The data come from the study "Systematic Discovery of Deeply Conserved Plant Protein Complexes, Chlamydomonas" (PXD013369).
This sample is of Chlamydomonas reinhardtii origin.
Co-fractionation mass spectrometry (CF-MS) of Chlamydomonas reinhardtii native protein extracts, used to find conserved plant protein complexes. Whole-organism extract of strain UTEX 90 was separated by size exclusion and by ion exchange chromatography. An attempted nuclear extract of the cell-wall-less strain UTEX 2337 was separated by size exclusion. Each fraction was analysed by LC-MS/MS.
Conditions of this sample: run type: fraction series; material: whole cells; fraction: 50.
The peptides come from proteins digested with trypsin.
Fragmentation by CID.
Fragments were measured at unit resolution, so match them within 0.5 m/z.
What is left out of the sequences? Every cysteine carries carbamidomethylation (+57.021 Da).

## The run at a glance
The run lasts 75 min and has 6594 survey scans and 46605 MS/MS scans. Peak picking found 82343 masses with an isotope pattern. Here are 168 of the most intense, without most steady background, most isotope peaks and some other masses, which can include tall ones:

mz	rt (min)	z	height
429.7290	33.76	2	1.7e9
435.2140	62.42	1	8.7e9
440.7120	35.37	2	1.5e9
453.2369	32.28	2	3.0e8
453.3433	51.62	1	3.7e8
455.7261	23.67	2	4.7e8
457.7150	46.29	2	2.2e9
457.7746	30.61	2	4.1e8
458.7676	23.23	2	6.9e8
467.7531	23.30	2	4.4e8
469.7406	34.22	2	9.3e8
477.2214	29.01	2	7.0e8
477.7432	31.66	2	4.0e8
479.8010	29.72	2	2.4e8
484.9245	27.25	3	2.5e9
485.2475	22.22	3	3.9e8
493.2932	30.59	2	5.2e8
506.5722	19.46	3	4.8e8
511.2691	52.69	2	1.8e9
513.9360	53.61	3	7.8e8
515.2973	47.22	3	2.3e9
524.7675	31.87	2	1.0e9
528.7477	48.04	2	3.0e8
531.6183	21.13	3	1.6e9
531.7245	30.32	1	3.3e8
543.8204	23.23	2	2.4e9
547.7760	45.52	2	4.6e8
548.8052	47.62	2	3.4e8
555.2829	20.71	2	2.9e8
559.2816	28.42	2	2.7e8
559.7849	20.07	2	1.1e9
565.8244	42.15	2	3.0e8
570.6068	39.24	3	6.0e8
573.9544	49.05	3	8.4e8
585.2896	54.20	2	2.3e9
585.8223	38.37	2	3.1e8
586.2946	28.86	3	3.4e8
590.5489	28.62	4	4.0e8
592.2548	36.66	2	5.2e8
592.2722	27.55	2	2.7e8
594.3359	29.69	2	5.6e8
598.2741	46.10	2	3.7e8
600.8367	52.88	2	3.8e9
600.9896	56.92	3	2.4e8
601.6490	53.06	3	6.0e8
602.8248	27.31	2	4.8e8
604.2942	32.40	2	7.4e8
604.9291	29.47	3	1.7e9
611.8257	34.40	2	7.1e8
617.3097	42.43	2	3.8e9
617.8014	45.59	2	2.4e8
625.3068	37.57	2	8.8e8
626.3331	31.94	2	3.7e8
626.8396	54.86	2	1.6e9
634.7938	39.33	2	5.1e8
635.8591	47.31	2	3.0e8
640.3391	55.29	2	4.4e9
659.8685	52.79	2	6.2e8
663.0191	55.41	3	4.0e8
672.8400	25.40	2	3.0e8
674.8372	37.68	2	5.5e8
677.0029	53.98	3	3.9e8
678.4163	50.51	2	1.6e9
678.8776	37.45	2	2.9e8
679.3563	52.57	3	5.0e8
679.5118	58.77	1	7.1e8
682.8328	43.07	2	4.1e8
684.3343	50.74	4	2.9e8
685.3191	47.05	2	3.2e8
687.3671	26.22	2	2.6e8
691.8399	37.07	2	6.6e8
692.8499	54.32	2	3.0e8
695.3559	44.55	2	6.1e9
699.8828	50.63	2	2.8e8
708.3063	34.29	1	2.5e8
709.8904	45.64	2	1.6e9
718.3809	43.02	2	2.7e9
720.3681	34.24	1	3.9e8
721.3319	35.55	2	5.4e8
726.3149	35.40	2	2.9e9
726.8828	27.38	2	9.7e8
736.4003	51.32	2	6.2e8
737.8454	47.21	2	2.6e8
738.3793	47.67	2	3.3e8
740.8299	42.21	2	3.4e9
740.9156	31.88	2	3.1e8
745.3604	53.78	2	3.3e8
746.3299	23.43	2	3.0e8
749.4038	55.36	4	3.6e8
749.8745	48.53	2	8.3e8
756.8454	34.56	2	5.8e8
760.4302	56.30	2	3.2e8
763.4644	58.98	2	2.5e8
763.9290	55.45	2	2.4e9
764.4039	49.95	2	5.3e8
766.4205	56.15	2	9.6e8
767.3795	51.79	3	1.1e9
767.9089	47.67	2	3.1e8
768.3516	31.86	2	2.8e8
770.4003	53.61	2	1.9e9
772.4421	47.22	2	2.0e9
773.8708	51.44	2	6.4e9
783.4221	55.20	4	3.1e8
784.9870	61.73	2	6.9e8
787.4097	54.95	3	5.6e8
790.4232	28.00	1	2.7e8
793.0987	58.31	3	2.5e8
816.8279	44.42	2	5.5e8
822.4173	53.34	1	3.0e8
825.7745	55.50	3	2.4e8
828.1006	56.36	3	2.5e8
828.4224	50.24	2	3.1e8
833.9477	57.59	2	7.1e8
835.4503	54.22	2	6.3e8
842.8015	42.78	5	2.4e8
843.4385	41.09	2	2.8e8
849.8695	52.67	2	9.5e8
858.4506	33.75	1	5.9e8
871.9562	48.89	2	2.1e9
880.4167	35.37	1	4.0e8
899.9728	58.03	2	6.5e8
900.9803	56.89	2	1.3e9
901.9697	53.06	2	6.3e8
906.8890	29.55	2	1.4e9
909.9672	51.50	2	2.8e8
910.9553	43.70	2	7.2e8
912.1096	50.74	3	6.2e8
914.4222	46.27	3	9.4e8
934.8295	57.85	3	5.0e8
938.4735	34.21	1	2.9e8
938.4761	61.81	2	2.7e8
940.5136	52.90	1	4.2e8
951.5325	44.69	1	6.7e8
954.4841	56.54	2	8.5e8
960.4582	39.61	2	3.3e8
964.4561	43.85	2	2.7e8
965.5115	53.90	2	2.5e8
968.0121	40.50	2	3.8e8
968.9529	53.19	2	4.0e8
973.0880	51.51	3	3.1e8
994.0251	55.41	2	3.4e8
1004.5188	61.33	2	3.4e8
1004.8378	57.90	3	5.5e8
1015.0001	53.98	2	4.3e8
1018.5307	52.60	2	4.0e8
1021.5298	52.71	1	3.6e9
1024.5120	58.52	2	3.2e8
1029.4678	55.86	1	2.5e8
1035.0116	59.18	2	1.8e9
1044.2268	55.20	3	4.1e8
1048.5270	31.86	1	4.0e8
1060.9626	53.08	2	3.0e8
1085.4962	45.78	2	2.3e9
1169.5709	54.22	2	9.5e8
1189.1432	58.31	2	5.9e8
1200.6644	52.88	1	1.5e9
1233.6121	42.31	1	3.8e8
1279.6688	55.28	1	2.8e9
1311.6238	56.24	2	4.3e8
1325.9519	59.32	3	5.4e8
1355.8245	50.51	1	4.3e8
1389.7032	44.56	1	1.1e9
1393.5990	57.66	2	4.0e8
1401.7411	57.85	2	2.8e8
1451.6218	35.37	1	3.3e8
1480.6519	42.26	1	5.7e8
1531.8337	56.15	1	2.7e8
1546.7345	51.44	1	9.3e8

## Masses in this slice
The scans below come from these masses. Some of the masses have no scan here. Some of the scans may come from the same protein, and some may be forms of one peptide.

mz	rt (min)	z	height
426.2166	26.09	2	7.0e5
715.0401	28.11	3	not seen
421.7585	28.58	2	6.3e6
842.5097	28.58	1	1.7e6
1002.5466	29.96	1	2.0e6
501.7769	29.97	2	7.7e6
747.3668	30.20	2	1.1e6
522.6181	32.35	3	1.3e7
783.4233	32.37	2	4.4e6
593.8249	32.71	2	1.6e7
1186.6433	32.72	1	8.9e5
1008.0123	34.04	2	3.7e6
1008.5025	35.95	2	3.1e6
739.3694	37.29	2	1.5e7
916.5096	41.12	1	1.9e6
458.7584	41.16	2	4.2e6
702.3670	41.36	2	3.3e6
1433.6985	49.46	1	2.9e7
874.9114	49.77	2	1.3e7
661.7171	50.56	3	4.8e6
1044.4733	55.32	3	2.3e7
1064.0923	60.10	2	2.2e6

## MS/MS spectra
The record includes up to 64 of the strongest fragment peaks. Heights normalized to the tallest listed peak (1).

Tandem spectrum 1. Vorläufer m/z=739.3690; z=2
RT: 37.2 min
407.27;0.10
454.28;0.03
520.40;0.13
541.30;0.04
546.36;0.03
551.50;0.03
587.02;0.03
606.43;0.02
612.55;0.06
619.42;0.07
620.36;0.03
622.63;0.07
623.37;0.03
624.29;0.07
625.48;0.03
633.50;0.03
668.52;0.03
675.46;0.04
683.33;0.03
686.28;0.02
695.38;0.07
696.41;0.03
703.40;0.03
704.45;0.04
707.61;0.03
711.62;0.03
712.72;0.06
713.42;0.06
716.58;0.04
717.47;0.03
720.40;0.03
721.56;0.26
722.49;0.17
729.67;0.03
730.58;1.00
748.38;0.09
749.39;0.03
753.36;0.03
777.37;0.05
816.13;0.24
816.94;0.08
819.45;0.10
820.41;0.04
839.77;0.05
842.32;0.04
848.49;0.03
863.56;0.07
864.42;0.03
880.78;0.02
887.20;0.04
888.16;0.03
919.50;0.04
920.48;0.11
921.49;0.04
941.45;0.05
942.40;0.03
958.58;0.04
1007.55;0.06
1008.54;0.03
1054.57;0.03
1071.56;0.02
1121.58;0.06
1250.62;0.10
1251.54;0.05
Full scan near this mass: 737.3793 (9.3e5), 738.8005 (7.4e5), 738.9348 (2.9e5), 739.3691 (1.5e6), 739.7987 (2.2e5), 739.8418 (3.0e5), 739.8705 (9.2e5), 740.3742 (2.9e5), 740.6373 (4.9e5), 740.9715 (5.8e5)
Fragment matches:
407.27: y3
454.28: b4-17
520.40: y4
541.30: b5-17
619.42: y5
620.36: y5 M+1
713.42: b7-17
730.58: precursor-18^2+
748.38: y6
749.39: y6 M+1
819.45: y7
820.41: y7 M+1
842.32: b8-17
920.48: y8
921.49: y8 M+1
941.45: b9-17
942.40: b9-17 M+1
958.58: b9
1007.55: y9
1008.54: y9 M+1
1054.57: b10-17
1071.56: b10
1121.58: y10
1250.62: y11
1251.54: y11 M+1
Shortlist:
1. QVENSTAEVLTMR (0.99)

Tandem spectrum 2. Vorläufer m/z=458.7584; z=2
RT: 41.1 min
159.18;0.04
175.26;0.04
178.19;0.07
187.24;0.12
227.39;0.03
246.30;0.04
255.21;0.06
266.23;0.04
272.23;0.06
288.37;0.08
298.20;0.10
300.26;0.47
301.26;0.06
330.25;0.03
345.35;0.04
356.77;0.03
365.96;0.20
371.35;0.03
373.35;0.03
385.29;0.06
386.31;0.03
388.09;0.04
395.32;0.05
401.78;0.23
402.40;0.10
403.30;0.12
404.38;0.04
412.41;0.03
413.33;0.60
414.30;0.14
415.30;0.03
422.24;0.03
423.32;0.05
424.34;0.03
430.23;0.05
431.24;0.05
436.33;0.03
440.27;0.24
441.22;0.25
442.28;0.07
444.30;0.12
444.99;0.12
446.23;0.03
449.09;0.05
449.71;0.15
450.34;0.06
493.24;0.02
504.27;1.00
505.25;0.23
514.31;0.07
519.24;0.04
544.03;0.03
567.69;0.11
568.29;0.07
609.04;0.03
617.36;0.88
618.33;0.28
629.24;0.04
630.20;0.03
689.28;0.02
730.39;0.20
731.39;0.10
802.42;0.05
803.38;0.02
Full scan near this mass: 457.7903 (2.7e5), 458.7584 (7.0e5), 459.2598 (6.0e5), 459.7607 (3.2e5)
Fragment matches:
159.18: a2
175.26: y1
187.24: b2
272.23: a3
288.37: y2
300.26: b3
365.96: y6^2+
395.32: b4-18
403.30: y3
404.38: y3 M+1
413.33: b4
414.30: b4 M+1
449.71: precursor-18^2+
504.27: y4
505.25: y4 M+1
514.31: b5
617.36: y5
618.33: y5 M+1
629.24: b6
730.39: y6
731.39: y6 M+1
Shortlist:
1. DALITDLR (0.99)

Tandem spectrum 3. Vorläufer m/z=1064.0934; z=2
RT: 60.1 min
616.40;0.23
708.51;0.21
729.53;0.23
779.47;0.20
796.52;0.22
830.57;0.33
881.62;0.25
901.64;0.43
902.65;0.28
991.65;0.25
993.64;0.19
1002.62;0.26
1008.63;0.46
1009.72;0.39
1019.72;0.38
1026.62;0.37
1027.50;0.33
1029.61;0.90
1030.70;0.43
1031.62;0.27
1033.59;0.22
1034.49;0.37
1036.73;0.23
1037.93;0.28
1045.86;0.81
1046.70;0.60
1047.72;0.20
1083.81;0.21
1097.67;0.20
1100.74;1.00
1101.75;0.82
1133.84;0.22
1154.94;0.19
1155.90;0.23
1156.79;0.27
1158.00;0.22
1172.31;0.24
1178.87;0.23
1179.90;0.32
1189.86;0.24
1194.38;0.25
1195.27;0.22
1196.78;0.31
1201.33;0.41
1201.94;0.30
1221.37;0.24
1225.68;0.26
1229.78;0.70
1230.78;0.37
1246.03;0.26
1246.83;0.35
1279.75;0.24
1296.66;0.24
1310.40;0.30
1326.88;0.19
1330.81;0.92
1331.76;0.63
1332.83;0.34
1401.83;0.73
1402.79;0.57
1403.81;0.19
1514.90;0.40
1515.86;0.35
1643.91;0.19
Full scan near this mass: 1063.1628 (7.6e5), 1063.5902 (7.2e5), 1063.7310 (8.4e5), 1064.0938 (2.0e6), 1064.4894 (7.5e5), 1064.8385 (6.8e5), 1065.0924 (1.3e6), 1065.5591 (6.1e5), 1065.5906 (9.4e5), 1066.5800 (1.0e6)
Fragment matches:
616.40: y5
708.51: b6-17
729.53: y6
779.47: b7-17
796.52: b7
830.57: y7
901.64: y8
902.65: y8 M+1
1008.63: b9-18
1026.62: b9
1029.61: y9
1030.70: y9 M+1
1097.67: b10
1100.74: y10
1101.75: y10 M+1
1225.68: b11
1229.78: y11
1230.78: y11 M+1
1279.75: b12-17
1296.66: b12
1330.81: y12
1331.76: y12 M+1
1401.83: y13
1402.79: y13 M+1
1514.90: y14
1515.86: y14 M+1
1643.91: y15
Shortlist:
1. QLQLELATEAQATLELLNK at M+1 (0.99)

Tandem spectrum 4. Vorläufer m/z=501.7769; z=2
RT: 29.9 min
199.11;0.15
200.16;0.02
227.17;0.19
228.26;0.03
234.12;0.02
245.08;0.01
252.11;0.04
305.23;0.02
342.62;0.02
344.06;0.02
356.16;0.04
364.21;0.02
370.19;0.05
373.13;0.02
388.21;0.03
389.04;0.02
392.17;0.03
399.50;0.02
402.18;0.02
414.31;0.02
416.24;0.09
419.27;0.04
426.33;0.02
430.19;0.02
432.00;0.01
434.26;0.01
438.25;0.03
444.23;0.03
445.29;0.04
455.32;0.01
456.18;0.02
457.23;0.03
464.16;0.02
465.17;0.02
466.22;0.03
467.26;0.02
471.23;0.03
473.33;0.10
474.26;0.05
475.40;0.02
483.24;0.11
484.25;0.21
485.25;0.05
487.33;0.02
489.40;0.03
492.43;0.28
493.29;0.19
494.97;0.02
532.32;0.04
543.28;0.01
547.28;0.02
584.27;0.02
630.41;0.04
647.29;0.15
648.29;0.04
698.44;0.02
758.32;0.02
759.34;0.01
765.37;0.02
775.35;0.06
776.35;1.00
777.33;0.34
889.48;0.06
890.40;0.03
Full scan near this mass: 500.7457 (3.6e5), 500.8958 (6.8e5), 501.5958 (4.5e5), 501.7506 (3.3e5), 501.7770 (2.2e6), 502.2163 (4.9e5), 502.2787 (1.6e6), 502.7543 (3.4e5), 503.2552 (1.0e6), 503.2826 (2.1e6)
Fragment matches:
199.11: a2
227.17: b2
356.16: b3
419.27: y4
445.29: y8^2+
471.23: b4
532.32: y5
584.27: b5
647.29: y6
648.29: y6 M+1
758.32: y7-18
776.35: y7
777.33: y7 M+1
889.48: y8
890.40: y8 M+1
Shortlist:
1. LLEDLNASK (0.99)

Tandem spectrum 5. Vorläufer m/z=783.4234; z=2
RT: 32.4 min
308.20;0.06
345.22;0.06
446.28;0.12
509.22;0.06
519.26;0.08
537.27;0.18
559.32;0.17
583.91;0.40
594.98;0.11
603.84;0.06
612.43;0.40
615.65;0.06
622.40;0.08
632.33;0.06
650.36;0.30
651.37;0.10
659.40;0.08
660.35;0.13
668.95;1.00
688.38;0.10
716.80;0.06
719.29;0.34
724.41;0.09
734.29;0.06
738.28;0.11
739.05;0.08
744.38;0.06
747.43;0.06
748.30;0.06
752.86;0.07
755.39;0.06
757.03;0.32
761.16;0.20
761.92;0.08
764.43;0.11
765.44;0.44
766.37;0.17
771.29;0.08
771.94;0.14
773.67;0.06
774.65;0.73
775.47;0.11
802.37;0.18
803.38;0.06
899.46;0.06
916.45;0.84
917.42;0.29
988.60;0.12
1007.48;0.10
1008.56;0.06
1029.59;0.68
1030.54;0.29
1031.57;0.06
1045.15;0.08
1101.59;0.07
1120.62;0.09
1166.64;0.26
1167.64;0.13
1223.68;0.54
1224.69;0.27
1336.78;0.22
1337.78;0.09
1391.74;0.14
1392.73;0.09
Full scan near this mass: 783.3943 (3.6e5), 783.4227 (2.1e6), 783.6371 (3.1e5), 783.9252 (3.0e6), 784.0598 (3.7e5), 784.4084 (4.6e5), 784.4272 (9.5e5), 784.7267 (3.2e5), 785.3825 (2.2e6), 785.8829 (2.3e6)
Fragment matches:
345.22: y3
446.28: y4
509.22: a5
519.26: b5-18
537.27: b5
559.32: y5
583.91: y10^2+
612.43: y11^2+
622.40: a6
632.33: b6-18
650.36: b6
651.37: b6 M+1
668.95: y12^2+
688.38: y6
747.43: b7-17
764.43: b7
774.65: precursor-18^2+
802.37: y7
803.38: y7 M+1
899.46: y8-17
916.45: y8
917.42: y8 M+1
1007.48: b9
1008.56: b9 M+1
1029.59: y9
1030.54: y9 M+1
1120.62: b10
1166.64: y10
1167.64: y10 M+1
1223.68: y11
1224.69: y11 M+1
1336.78: y12
1337.78: y12 M+1
1391.74: b13
1392.73: b13 M+1
Shortlist:
1. TQIGHLNNELTAVR (0.99)

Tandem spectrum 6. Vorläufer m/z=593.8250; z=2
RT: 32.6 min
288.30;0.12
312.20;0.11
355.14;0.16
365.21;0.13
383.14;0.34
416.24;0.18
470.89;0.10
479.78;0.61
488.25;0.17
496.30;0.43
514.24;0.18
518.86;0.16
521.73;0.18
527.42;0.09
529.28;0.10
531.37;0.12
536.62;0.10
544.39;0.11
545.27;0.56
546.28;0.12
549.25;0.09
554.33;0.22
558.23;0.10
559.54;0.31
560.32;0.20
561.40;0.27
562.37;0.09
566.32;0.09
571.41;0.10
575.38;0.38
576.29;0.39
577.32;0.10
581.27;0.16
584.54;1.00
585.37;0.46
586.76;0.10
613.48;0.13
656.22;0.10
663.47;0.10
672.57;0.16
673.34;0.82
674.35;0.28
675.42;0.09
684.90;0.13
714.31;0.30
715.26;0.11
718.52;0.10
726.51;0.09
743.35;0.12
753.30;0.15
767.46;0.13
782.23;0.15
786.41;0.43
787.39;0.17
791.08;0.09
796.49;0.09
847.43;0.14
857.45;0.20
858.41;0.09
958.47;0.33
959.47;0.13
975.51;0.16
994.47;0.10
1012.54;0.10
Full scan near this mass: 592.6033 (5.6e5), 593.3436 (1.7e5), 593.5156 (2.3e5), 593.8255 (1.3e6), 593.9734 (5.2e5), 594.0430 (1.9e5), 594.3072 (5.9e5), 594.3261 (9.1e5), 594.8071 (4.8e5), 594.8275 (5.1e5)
Fragment matches:
288.30: y2
312.20: b3-18
383.14: b4-18
416.24: y3
479.78: y8^2+
514.24: b5
529.28: y9^2+
545.27: y4
546.28: y4 M+1
584.54: precursor-18^2+
673.34: y5
674.35: y5 M+1
753.30: b7-18
786.41: y6
787.39: y6 M+1
857.45: y7
858.41: y7 M+1
958.47: y8
959.47: y8 M+1
994.47: b9-18
1012.54: b9
Shortlist:
1. EVTALQEQLR (0.99)

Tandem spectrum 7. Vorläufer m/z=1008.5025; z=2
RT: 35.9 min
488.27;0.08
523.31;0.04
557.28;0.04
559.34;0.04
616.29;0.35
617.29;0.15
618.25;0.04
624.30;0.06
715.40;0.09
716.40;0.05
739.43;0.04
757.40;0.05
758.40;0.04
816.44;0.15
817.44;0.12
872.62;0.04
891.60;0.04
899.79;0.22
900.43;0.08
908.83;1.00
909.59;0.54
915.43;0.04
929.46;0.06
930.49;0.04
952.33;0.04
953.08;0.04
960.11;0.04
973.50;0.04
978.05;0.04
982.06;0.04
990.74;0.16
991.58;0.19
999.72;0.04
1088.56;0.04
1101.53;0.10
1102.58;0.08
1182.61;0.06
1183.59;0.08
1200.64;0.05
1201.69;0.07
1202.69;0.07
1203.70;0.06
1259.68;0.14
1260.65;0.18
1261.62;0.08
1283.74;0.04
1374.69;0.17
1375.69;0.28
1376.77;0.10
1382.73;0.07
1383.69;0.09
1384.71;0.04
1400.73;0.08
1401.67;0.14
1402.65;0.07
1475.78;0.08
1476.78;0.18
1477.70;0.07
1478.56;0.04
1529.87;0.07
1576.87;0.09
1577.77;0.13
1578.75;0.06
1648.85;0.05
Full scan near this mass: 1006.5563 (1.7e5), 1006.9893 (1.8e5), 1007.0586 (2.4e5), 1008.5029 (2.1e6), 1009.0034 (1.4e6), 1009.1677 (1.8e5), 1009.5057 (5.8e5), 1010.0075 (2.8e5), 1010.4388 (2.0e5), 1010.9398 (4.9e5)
Fragment matches:
488.27: y6
523.31: b6-18
559.34: y7
616.29: y8
617.29: y8 M+1
624.30: b7-18
715.40: y9
716.40: y9 M+1
739.43: b8-18
757.40: b8
816.44: y10
908.83: y21^2+
915.43: b10
929.46: y11
930.49: y11 M+1
1101.53: y13
1102.58: y13 M+1
1182.61: b13-18
1183.59: b13-17
1200.64: b13
1202.69: y14
1203.70: y14 M+1
1259.68: y15
1283.74: b14-18
1374.69: y16
1382.73: b15-18
1383.69: b15-17
1384.71: b15-17 M+1
1400.73: b15
1475.78: y17
1576.87: y18
Shortlist:
1. ISPAATTN[+0.9840]GTGDITVGAGAGAGR (0.98)

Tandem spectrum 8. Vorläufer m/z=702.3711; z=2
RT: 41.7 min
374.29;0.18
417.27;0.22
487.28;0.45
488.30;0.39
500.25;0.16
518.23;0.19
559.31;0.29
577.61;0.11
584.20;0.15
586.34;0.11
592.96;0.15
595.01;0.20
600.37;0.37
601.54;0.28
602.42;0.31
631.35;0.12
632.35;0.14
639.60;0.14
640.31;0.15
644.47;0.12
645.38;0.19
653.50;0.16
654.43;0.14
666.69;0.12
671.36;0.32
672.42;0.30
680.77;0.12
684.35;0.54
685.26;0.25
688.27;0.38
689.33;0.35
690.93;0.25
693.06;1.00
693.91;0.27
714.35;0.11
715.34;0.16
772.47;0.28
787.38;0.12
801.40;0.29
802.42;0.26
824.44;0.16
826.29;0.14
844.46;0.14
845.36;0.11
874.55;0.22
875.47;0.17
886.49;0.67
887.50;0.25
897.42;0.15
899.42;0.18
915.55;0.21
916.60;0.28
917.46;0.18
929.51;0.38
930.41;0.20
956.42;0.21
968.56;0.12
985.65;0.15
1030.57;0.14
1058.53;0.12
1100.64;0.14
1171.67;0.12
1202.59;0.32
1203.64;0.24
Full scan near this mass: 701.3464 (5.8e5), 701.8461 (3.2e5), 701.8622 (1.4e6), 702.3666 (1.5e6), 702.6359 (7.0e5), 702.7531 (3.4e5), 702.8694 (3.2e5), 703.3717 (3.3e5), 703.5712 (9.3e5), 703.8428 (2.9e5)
Fragment matches:
374.29: y3
487.28: y4
500.25: b5-18
518.23: b5
586.34: y11^2+
600.37: y5
632.35: b6
671.36: y6
693.06: precursor-18^2+
715.34: b7-18
772.47: y7
886.49: y8
887.50: y8 M+1
899.42: b9-18
968.56: y9-17
985.65: y9
1030.57: b10
1100.64: y10
1171.67: y11
Shortlist:
1. MTADVNTAILQAR (0.99)

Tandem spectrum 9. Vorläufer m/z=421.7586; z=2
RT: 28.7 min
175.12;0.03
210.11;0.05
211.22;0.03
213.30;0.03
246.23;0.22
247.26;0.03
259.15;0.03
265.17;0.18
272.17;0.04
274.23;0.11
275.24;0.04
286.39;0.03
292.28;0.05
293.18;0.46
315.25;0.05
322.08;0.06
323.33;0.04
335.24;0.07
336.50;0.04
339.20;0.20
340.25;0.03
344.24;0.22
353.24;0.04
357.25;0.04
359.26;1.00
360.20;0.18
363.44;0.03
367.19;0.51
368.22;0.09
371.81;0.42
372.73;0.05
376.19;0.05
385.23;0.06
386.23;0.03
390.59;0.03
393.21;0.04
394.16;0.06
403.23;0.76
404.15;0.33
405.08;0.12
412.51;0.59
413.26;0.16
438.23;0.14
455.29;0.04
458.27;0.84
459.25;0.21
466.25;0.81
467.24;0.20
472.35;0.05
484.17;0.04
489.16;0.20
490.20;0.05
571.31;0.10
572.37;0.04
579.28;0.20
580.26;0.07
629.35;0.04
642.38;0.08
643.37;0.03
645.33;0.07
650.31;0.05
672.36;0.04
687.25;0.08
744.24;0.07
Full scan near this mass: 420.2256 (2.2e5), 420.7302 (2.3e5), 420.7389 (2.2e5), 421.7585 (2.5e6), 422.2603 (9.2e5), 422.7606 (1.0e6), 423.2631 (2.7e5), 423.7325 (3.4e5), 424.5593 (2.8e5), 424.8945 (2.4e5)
Fragment matches:
175.12: y1
246.23: y2
272.17: b3
359.26: y3
360.20: y3 M+1
367.19: b4-18
368.22: b4-18 M+1
385.23: b4
412.51: precursor-18^2+
458.27: y4
459.25: y4 M+1
466.25: b5-18
467.24: b5-18 M+1
484.17: b5
571.31: y5
572.37: y5 M+1
579.28: b6-18
580.26: b6-18 M+1
642.38: y6
643.37: y6 M+1
650.31: b7-18
Shortlist:
1. EAALVLAR (0.99)

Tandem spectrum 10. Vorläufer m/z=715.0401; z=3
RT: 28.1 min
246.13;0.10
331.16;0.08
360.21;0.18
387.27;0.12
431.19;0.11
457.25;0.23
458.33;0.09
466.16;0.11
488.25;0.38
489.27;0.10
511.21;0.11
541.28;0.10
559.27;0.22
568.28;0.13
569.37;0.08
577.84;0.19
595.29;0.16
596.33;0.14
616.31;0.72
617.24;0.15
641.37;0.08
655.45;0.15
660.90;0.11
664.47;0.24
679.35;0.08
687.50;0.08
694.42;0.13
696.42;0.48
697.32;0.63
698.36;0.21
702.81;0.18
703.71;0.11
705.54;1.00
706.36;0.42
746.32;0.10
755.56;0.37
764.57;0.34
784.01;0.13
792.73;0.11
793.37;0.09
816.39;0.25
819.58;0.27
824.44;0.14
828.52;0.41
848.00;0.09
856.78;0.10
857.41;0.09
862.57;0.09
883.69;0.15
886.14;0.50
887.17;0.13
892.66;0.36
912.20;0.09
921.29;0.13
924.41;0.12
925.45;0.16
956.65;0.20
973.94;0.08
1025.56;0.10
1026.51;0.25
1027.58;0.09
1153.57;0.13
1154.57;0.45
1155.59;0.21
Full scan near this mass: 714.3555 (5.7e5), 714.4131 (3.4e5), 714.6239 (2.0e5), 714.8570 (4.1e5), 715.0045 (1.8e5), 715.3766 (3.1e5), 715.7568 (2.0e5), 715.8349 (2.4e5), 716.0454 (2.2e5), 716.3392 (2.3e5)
Relative to scan 7, this peptide measures about 127.11 Da heavier. The peaks in common include that scan's y6, y7, y8 and y10.
Fragment matches:
360.21: y4
431.19: y5
488.25: y6
489.27: y6 M+1
541.28: y7-18 or b12-18^2+
559.27: y7
568.28: b6
616.31: y8
617.24: y8 M+1
641.37: a7
655.45: b14-18^2+
664.47: b14^2+
687.50: y16^2+
697.32: y9-18
755.56: b16-18^2+
764.57: b16^2+
784.01: b17-18^2+
793.37: b17^2+
816.39: y10
819.58: b18-18^2+
828.52: b18^2+
848.00: b19-18^2+
857.41: b19^2+
892.66: b20^2+
921.29: b21^2+
956.65: b22^2+
1025.56: b11-17
Shortlist:
1. KISPAATTNGTGDITVGAGAGAGR (0.90)

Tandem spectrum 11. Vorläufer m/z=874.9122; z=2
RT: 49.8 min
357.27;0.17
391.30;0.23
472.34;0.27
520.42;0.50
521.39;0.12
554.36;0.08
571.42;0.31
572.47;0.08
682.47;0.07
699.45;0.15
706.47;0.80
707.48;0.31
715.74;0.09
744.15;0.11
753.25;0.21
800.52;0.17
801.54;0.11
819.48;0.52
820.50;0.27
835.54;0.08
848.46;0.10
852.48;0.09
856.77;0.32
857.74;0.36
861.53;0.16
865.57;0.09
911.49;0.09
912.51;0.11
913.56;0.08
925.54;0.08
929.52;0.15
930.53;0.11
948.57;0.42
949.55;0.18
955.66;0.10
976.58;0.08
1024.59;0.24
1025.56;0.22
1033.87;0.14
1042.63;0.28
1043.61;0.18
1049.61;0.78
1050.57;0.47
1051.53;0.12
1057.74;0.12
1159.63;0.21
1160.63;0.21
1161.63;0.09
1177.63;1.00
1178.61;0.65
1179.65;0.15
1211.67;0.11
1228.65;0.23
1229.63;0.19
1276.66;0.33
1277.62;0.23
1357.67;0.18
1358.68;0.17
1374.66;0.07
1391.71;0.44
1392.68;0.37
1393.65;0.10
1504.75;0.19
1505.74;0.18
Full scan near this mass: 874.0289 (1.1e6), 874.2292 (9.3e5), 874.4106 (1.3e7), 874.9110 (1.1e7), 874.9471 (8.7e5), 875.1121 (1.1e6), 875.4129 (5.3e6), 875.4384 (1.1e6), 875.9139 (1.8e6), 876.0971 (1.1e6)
Fragment matches:
357.27: b3
391.30: y3
472.34: b4
520.42: y4
521.39: y4 M+1
554.36: b5-17
571.42: b5
572.47: b5 M+1
682.47: b6-17
699.45: b6
706.47: y5
707.48: y5 M+1
744.15: y12-18^2+
753.25: y12^2+
800.52: b7
819.48: y6
820.50: y6 M+1
865.57: precursor-18^2+
911.49: b8-18
912.51: b8-17
913.56: b8-17 M+1
929.52: b8
948.57: y7
949.55: y7 M+1
1024.59: b9-18
1042.63: b9
1043.61: b9 M+1
1049.61: y8
1050.57: y8 M+1
1159.63: y9-18
1160.63: y9-17
1161.63: y9-17 M+1
1177.63: y9
1178.61: y9 M+1
1211.67: b10-17
1228.65: b10
1229.63: b10 M+1
1276.66: y10
1277.62: y10 M+1
1357.67: b11
1358.68: b11 M+1
1374.66: y11-17
1391.71: y11
1392.68: y11 M+1
1504.75: y12
1505.74: y12 M+1
Shortlist:
1. NELDVQTELWESER at M+1 (0.99)

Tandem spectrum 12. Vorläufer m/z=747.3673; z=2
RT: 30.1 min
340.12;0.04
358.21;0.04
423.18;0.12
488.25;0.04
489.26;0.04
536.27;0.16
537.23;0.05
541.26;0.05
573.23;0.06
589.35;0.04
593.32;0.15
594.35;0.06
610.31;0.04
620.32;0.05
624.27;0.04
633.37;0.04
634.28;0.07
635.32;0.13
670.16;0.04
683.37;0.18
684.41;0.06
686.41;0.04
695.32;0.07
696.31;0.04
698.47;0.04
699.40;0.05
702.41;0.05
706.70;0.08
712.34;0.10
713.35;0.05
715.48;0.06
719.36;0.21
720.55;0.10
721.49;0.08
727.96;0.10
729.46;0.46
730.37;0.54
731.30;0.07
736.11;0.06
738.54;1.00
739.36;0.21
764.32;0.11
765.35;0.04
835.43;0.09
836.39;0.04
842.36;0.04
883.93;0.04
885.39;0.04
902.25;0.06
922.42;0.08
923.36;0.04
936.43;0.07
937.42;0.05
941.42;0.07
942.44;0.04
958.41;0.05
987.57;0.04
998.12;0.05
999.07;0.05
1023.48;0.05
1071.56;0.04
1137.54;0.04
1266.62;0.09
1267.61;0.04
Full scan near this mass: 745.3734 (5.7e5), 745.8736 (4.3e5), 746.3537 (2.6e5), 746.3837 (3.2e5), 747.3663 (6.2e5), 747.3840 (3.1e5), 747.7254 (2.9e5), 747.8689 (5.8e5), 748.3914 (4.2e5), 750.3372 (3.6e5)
Relative to scan 1, the neutral mass is about 16.00 Da heavier. Shared peaks include scan 1's b9 and b10. Shifted by that mass: that scan's y3 to 423.18, y4 to 536.27, y5 to 635.32, y6 to 764.32, y7 to 835.43.
Fragment matches:
340.12: b3-17
423.18: y3
536.27: y4
537.23: y4 M+1
541.26: b5-17
635.32: y5
683.37: y12^2+
712.34: b7-18
730.37: b7
731.30: b7 M+1
738.54: precursor-18^2+
764.32: y6
765.35: y6 M+1
835.43: y7
836.39: y7 M+1
842.36: b8-17
936.43: y8
937.42: y8 M+1
941.42: b9-17
942.44: b9-17 M+1
958.41: b9
1023.48: y9
1071.56: b10
1137.54: y10
1266.62: y11
1267.61: y11 M+1
Shortlist:
1. QVENSTAEVLTM[+15.9949]R (0.99)

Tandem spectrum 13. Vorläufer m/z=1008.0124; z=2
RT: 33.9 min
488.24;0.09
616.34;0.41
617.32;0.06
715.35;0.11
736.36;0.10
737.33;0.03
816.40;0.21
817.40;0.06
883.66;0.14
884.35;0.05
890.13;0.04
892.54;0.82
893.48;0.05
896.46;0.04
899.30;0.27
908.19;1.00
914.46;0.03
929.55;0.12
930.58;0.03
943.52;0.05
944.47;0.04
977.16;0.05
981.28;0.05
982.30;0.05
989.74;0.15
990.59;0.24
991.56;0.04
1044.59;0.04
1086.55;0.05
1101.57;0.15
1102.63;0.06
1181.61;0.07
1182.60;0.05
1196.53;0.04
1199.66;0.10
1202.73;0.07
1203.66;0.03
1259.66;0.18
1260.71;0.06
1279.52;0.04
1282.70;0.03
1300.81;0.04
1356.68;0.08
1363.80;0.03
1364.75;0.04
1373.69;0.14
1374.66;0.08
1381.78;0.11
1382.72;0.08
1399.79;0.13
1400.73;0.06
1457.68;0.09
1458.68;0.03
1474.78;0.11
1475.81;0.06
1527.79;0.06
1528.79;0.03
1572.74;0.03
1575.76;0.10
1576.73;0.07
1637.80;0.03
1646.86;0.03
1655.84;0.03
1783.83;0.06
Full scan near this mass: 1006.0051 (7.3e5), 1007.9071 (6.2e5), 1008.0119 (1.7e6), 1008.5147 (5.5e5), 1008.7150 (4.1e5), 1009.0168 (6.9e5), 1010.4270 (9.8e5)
Relative to scan 7, the neutral mass is about 0.98 Da lighter. The peaks in common include that scan's y6, y8, y9, y10, y11, y13, y14 and y15.
Fragment matches:
488.24: y6
616.34: y8
617.32: y8 M+1
715.35: y9
816.40: y10
817.40: y10 M+1
896.46: b10-18
908.19: y21^2+
914.46: b10
929.55: y11
930.58: y11 M+1
943.52: a11
1044.59: y12
1086.55: b12
1101.57: y13
1102.63: y13 M+1
1181.61: b13-18
1199.66: b13
1202.73: y14
1203.66: y14 M+1
1259.66: y15
1260.71: y15 M+1
1282.70: b14-18
1356.68: y16-17
1373.69: y16
1374.66: y16 M+1
1381.78: b15-18
1399.79: b15
1400.73: b15 M+1
1457.68: y17-17
1458.68: y17-17 M+1
1474.78: y17
1475.81: y17 M+1
1527.79: b17
1528.79: b17 M+1
1575.76: y18
1576.73: y18 M+1
1637.80: b19-18
1646.86: y19
1655.84: b19
1783.83: b21
Shortlist:
1. ISPAATTNGTGDITVGAGAGAGR (0.99)

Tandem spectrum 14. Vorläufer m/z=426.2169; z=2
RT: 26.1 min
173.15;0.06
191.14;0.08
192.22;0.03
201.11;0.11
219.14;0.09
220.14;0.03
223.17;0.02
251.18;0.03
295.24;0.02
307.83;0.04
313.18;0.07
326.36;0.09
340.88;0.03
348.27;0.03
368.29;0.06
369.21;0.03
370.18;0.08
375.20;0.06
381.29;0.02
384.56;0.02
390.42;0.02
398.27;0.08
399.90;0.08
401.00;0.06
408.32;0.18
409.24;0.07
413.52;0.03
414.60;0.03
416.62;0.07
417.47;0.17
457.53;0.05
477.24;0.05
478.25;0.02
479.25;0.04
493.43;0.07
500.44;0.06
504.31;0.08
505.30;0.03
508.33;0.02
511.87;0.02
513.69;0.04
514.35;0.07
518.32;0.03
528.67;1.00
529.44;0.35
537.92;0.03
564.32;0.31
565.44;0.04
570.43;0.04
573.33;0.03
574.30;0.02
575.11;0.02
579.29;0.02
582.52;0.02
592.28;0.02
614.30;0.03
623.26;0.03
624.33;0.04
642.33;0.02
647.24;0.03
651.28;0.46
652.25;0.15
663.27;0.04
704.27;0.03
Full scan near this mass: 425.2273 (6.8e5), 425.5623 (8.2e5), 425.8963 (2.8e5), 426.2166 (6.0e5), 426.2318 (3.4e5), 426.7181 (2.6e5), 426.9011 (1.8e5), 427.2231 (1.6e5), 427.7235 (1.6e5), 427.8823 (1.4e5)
Fragment matches:
173.15: a2
201.11: b2
326.36: y5^2+
348.27: b3
375.20: y3
417.47: precursor-18^2+
477.24: b4
478.25: b4 M+1
504.31: y4
505.30: y4 M+1
564.32: b5
565.44: b5 M+1
651.28: y5
652.25: y5 M+1
Shortlist:
1. AEFESLR (0.95)

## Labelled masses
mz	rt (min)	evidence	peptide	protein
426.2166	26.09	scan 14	AEFESLR	Uncharacterized protein (A0A2K3CQA7)
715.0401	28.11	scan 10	KISPAATTNGTGDITVGAGAGAGR	Uncharacterized protein (A0A2K3CQA7)
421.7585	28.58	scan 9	EAALVLAR	Uncharacterized protein (A0A2K3CQA7)
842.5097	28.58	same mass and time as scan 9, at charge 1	EAALVLAR	Uncharacterized protein (A0A2K3CQA7)
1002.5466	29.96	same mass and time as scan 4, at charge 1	LLEDLNASK	Uncharacterized protein (A0A2K3CQA7)
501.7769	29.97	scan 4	LLEDLNASK	Uncharacterized protein (A0A2K3CQA7)
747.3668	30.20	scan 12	QVENSTAEVLTM[+15.9949]R	Uncharacterized protein (A0A2K3CQA7)
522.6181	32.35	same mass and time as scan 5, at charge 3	TQIGHLNNELTAVR	Uncharacterized protein (A0A2K3CQA7)
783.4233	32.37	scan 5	TQIGHLNNELTAVR	Uncharacterized protein (A0A2K3CQA7)
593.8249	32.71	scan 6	EVTALQEQLR	Uncharacterized protein (A0A2K3CQA7)
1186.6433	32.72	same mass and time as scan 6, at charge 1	EVTALQEQLR	Uncharacterized protein (A0A2K3CQA7)
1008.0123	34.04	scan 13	ISPAATTNGTGDITVGAGAGAGR	Uncharacterized protein (A0A2K3CQA7)
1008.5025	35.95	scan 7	ISPAATTN[+0.9840]GTGDITVGAGAGAGR	Uncharacterized protein (A0A2K3CQA7)
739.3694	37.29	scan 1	QVENSTAEVLTMR	Uncharacterized protein (A0A2K3CQA7)
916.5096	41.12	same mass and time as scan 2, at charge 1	DALITDLR	Uncharacterized protein (A0A2K3CQA7)
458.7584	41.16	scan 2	DALITDLR	Uncharacterized protein (A0A2K3CQA7)
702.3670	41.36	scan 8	MTADVNTAILQAR	Uncharacterized protein (A0A2K3CQA7)
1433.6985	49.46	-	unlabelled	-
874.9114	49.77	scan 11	NELDVQTELWESER at M+1	Uncharacterized protein (A0A2K3CQA7)
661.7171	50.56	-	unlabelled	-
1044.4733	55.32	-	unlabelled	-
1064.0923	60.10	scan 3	QLQLELATEAQATLELLNK at M+1	Uncharacterized protein (A0A2K3CQA7)

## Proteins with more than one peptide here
- Scans 1, 2, 3, 4, 5, 6, 7, 8, 9, 10, 11, 12, 13 and 14: 12 peptides of Uncharacterized protein (CHLRE_17g720450v5, A0A2K3CQA7). These scans cover residues 668-675, 691-717, 726-751, 767-793, 802-811, 868-876, 904-911 and 961-984 of its 996 residues.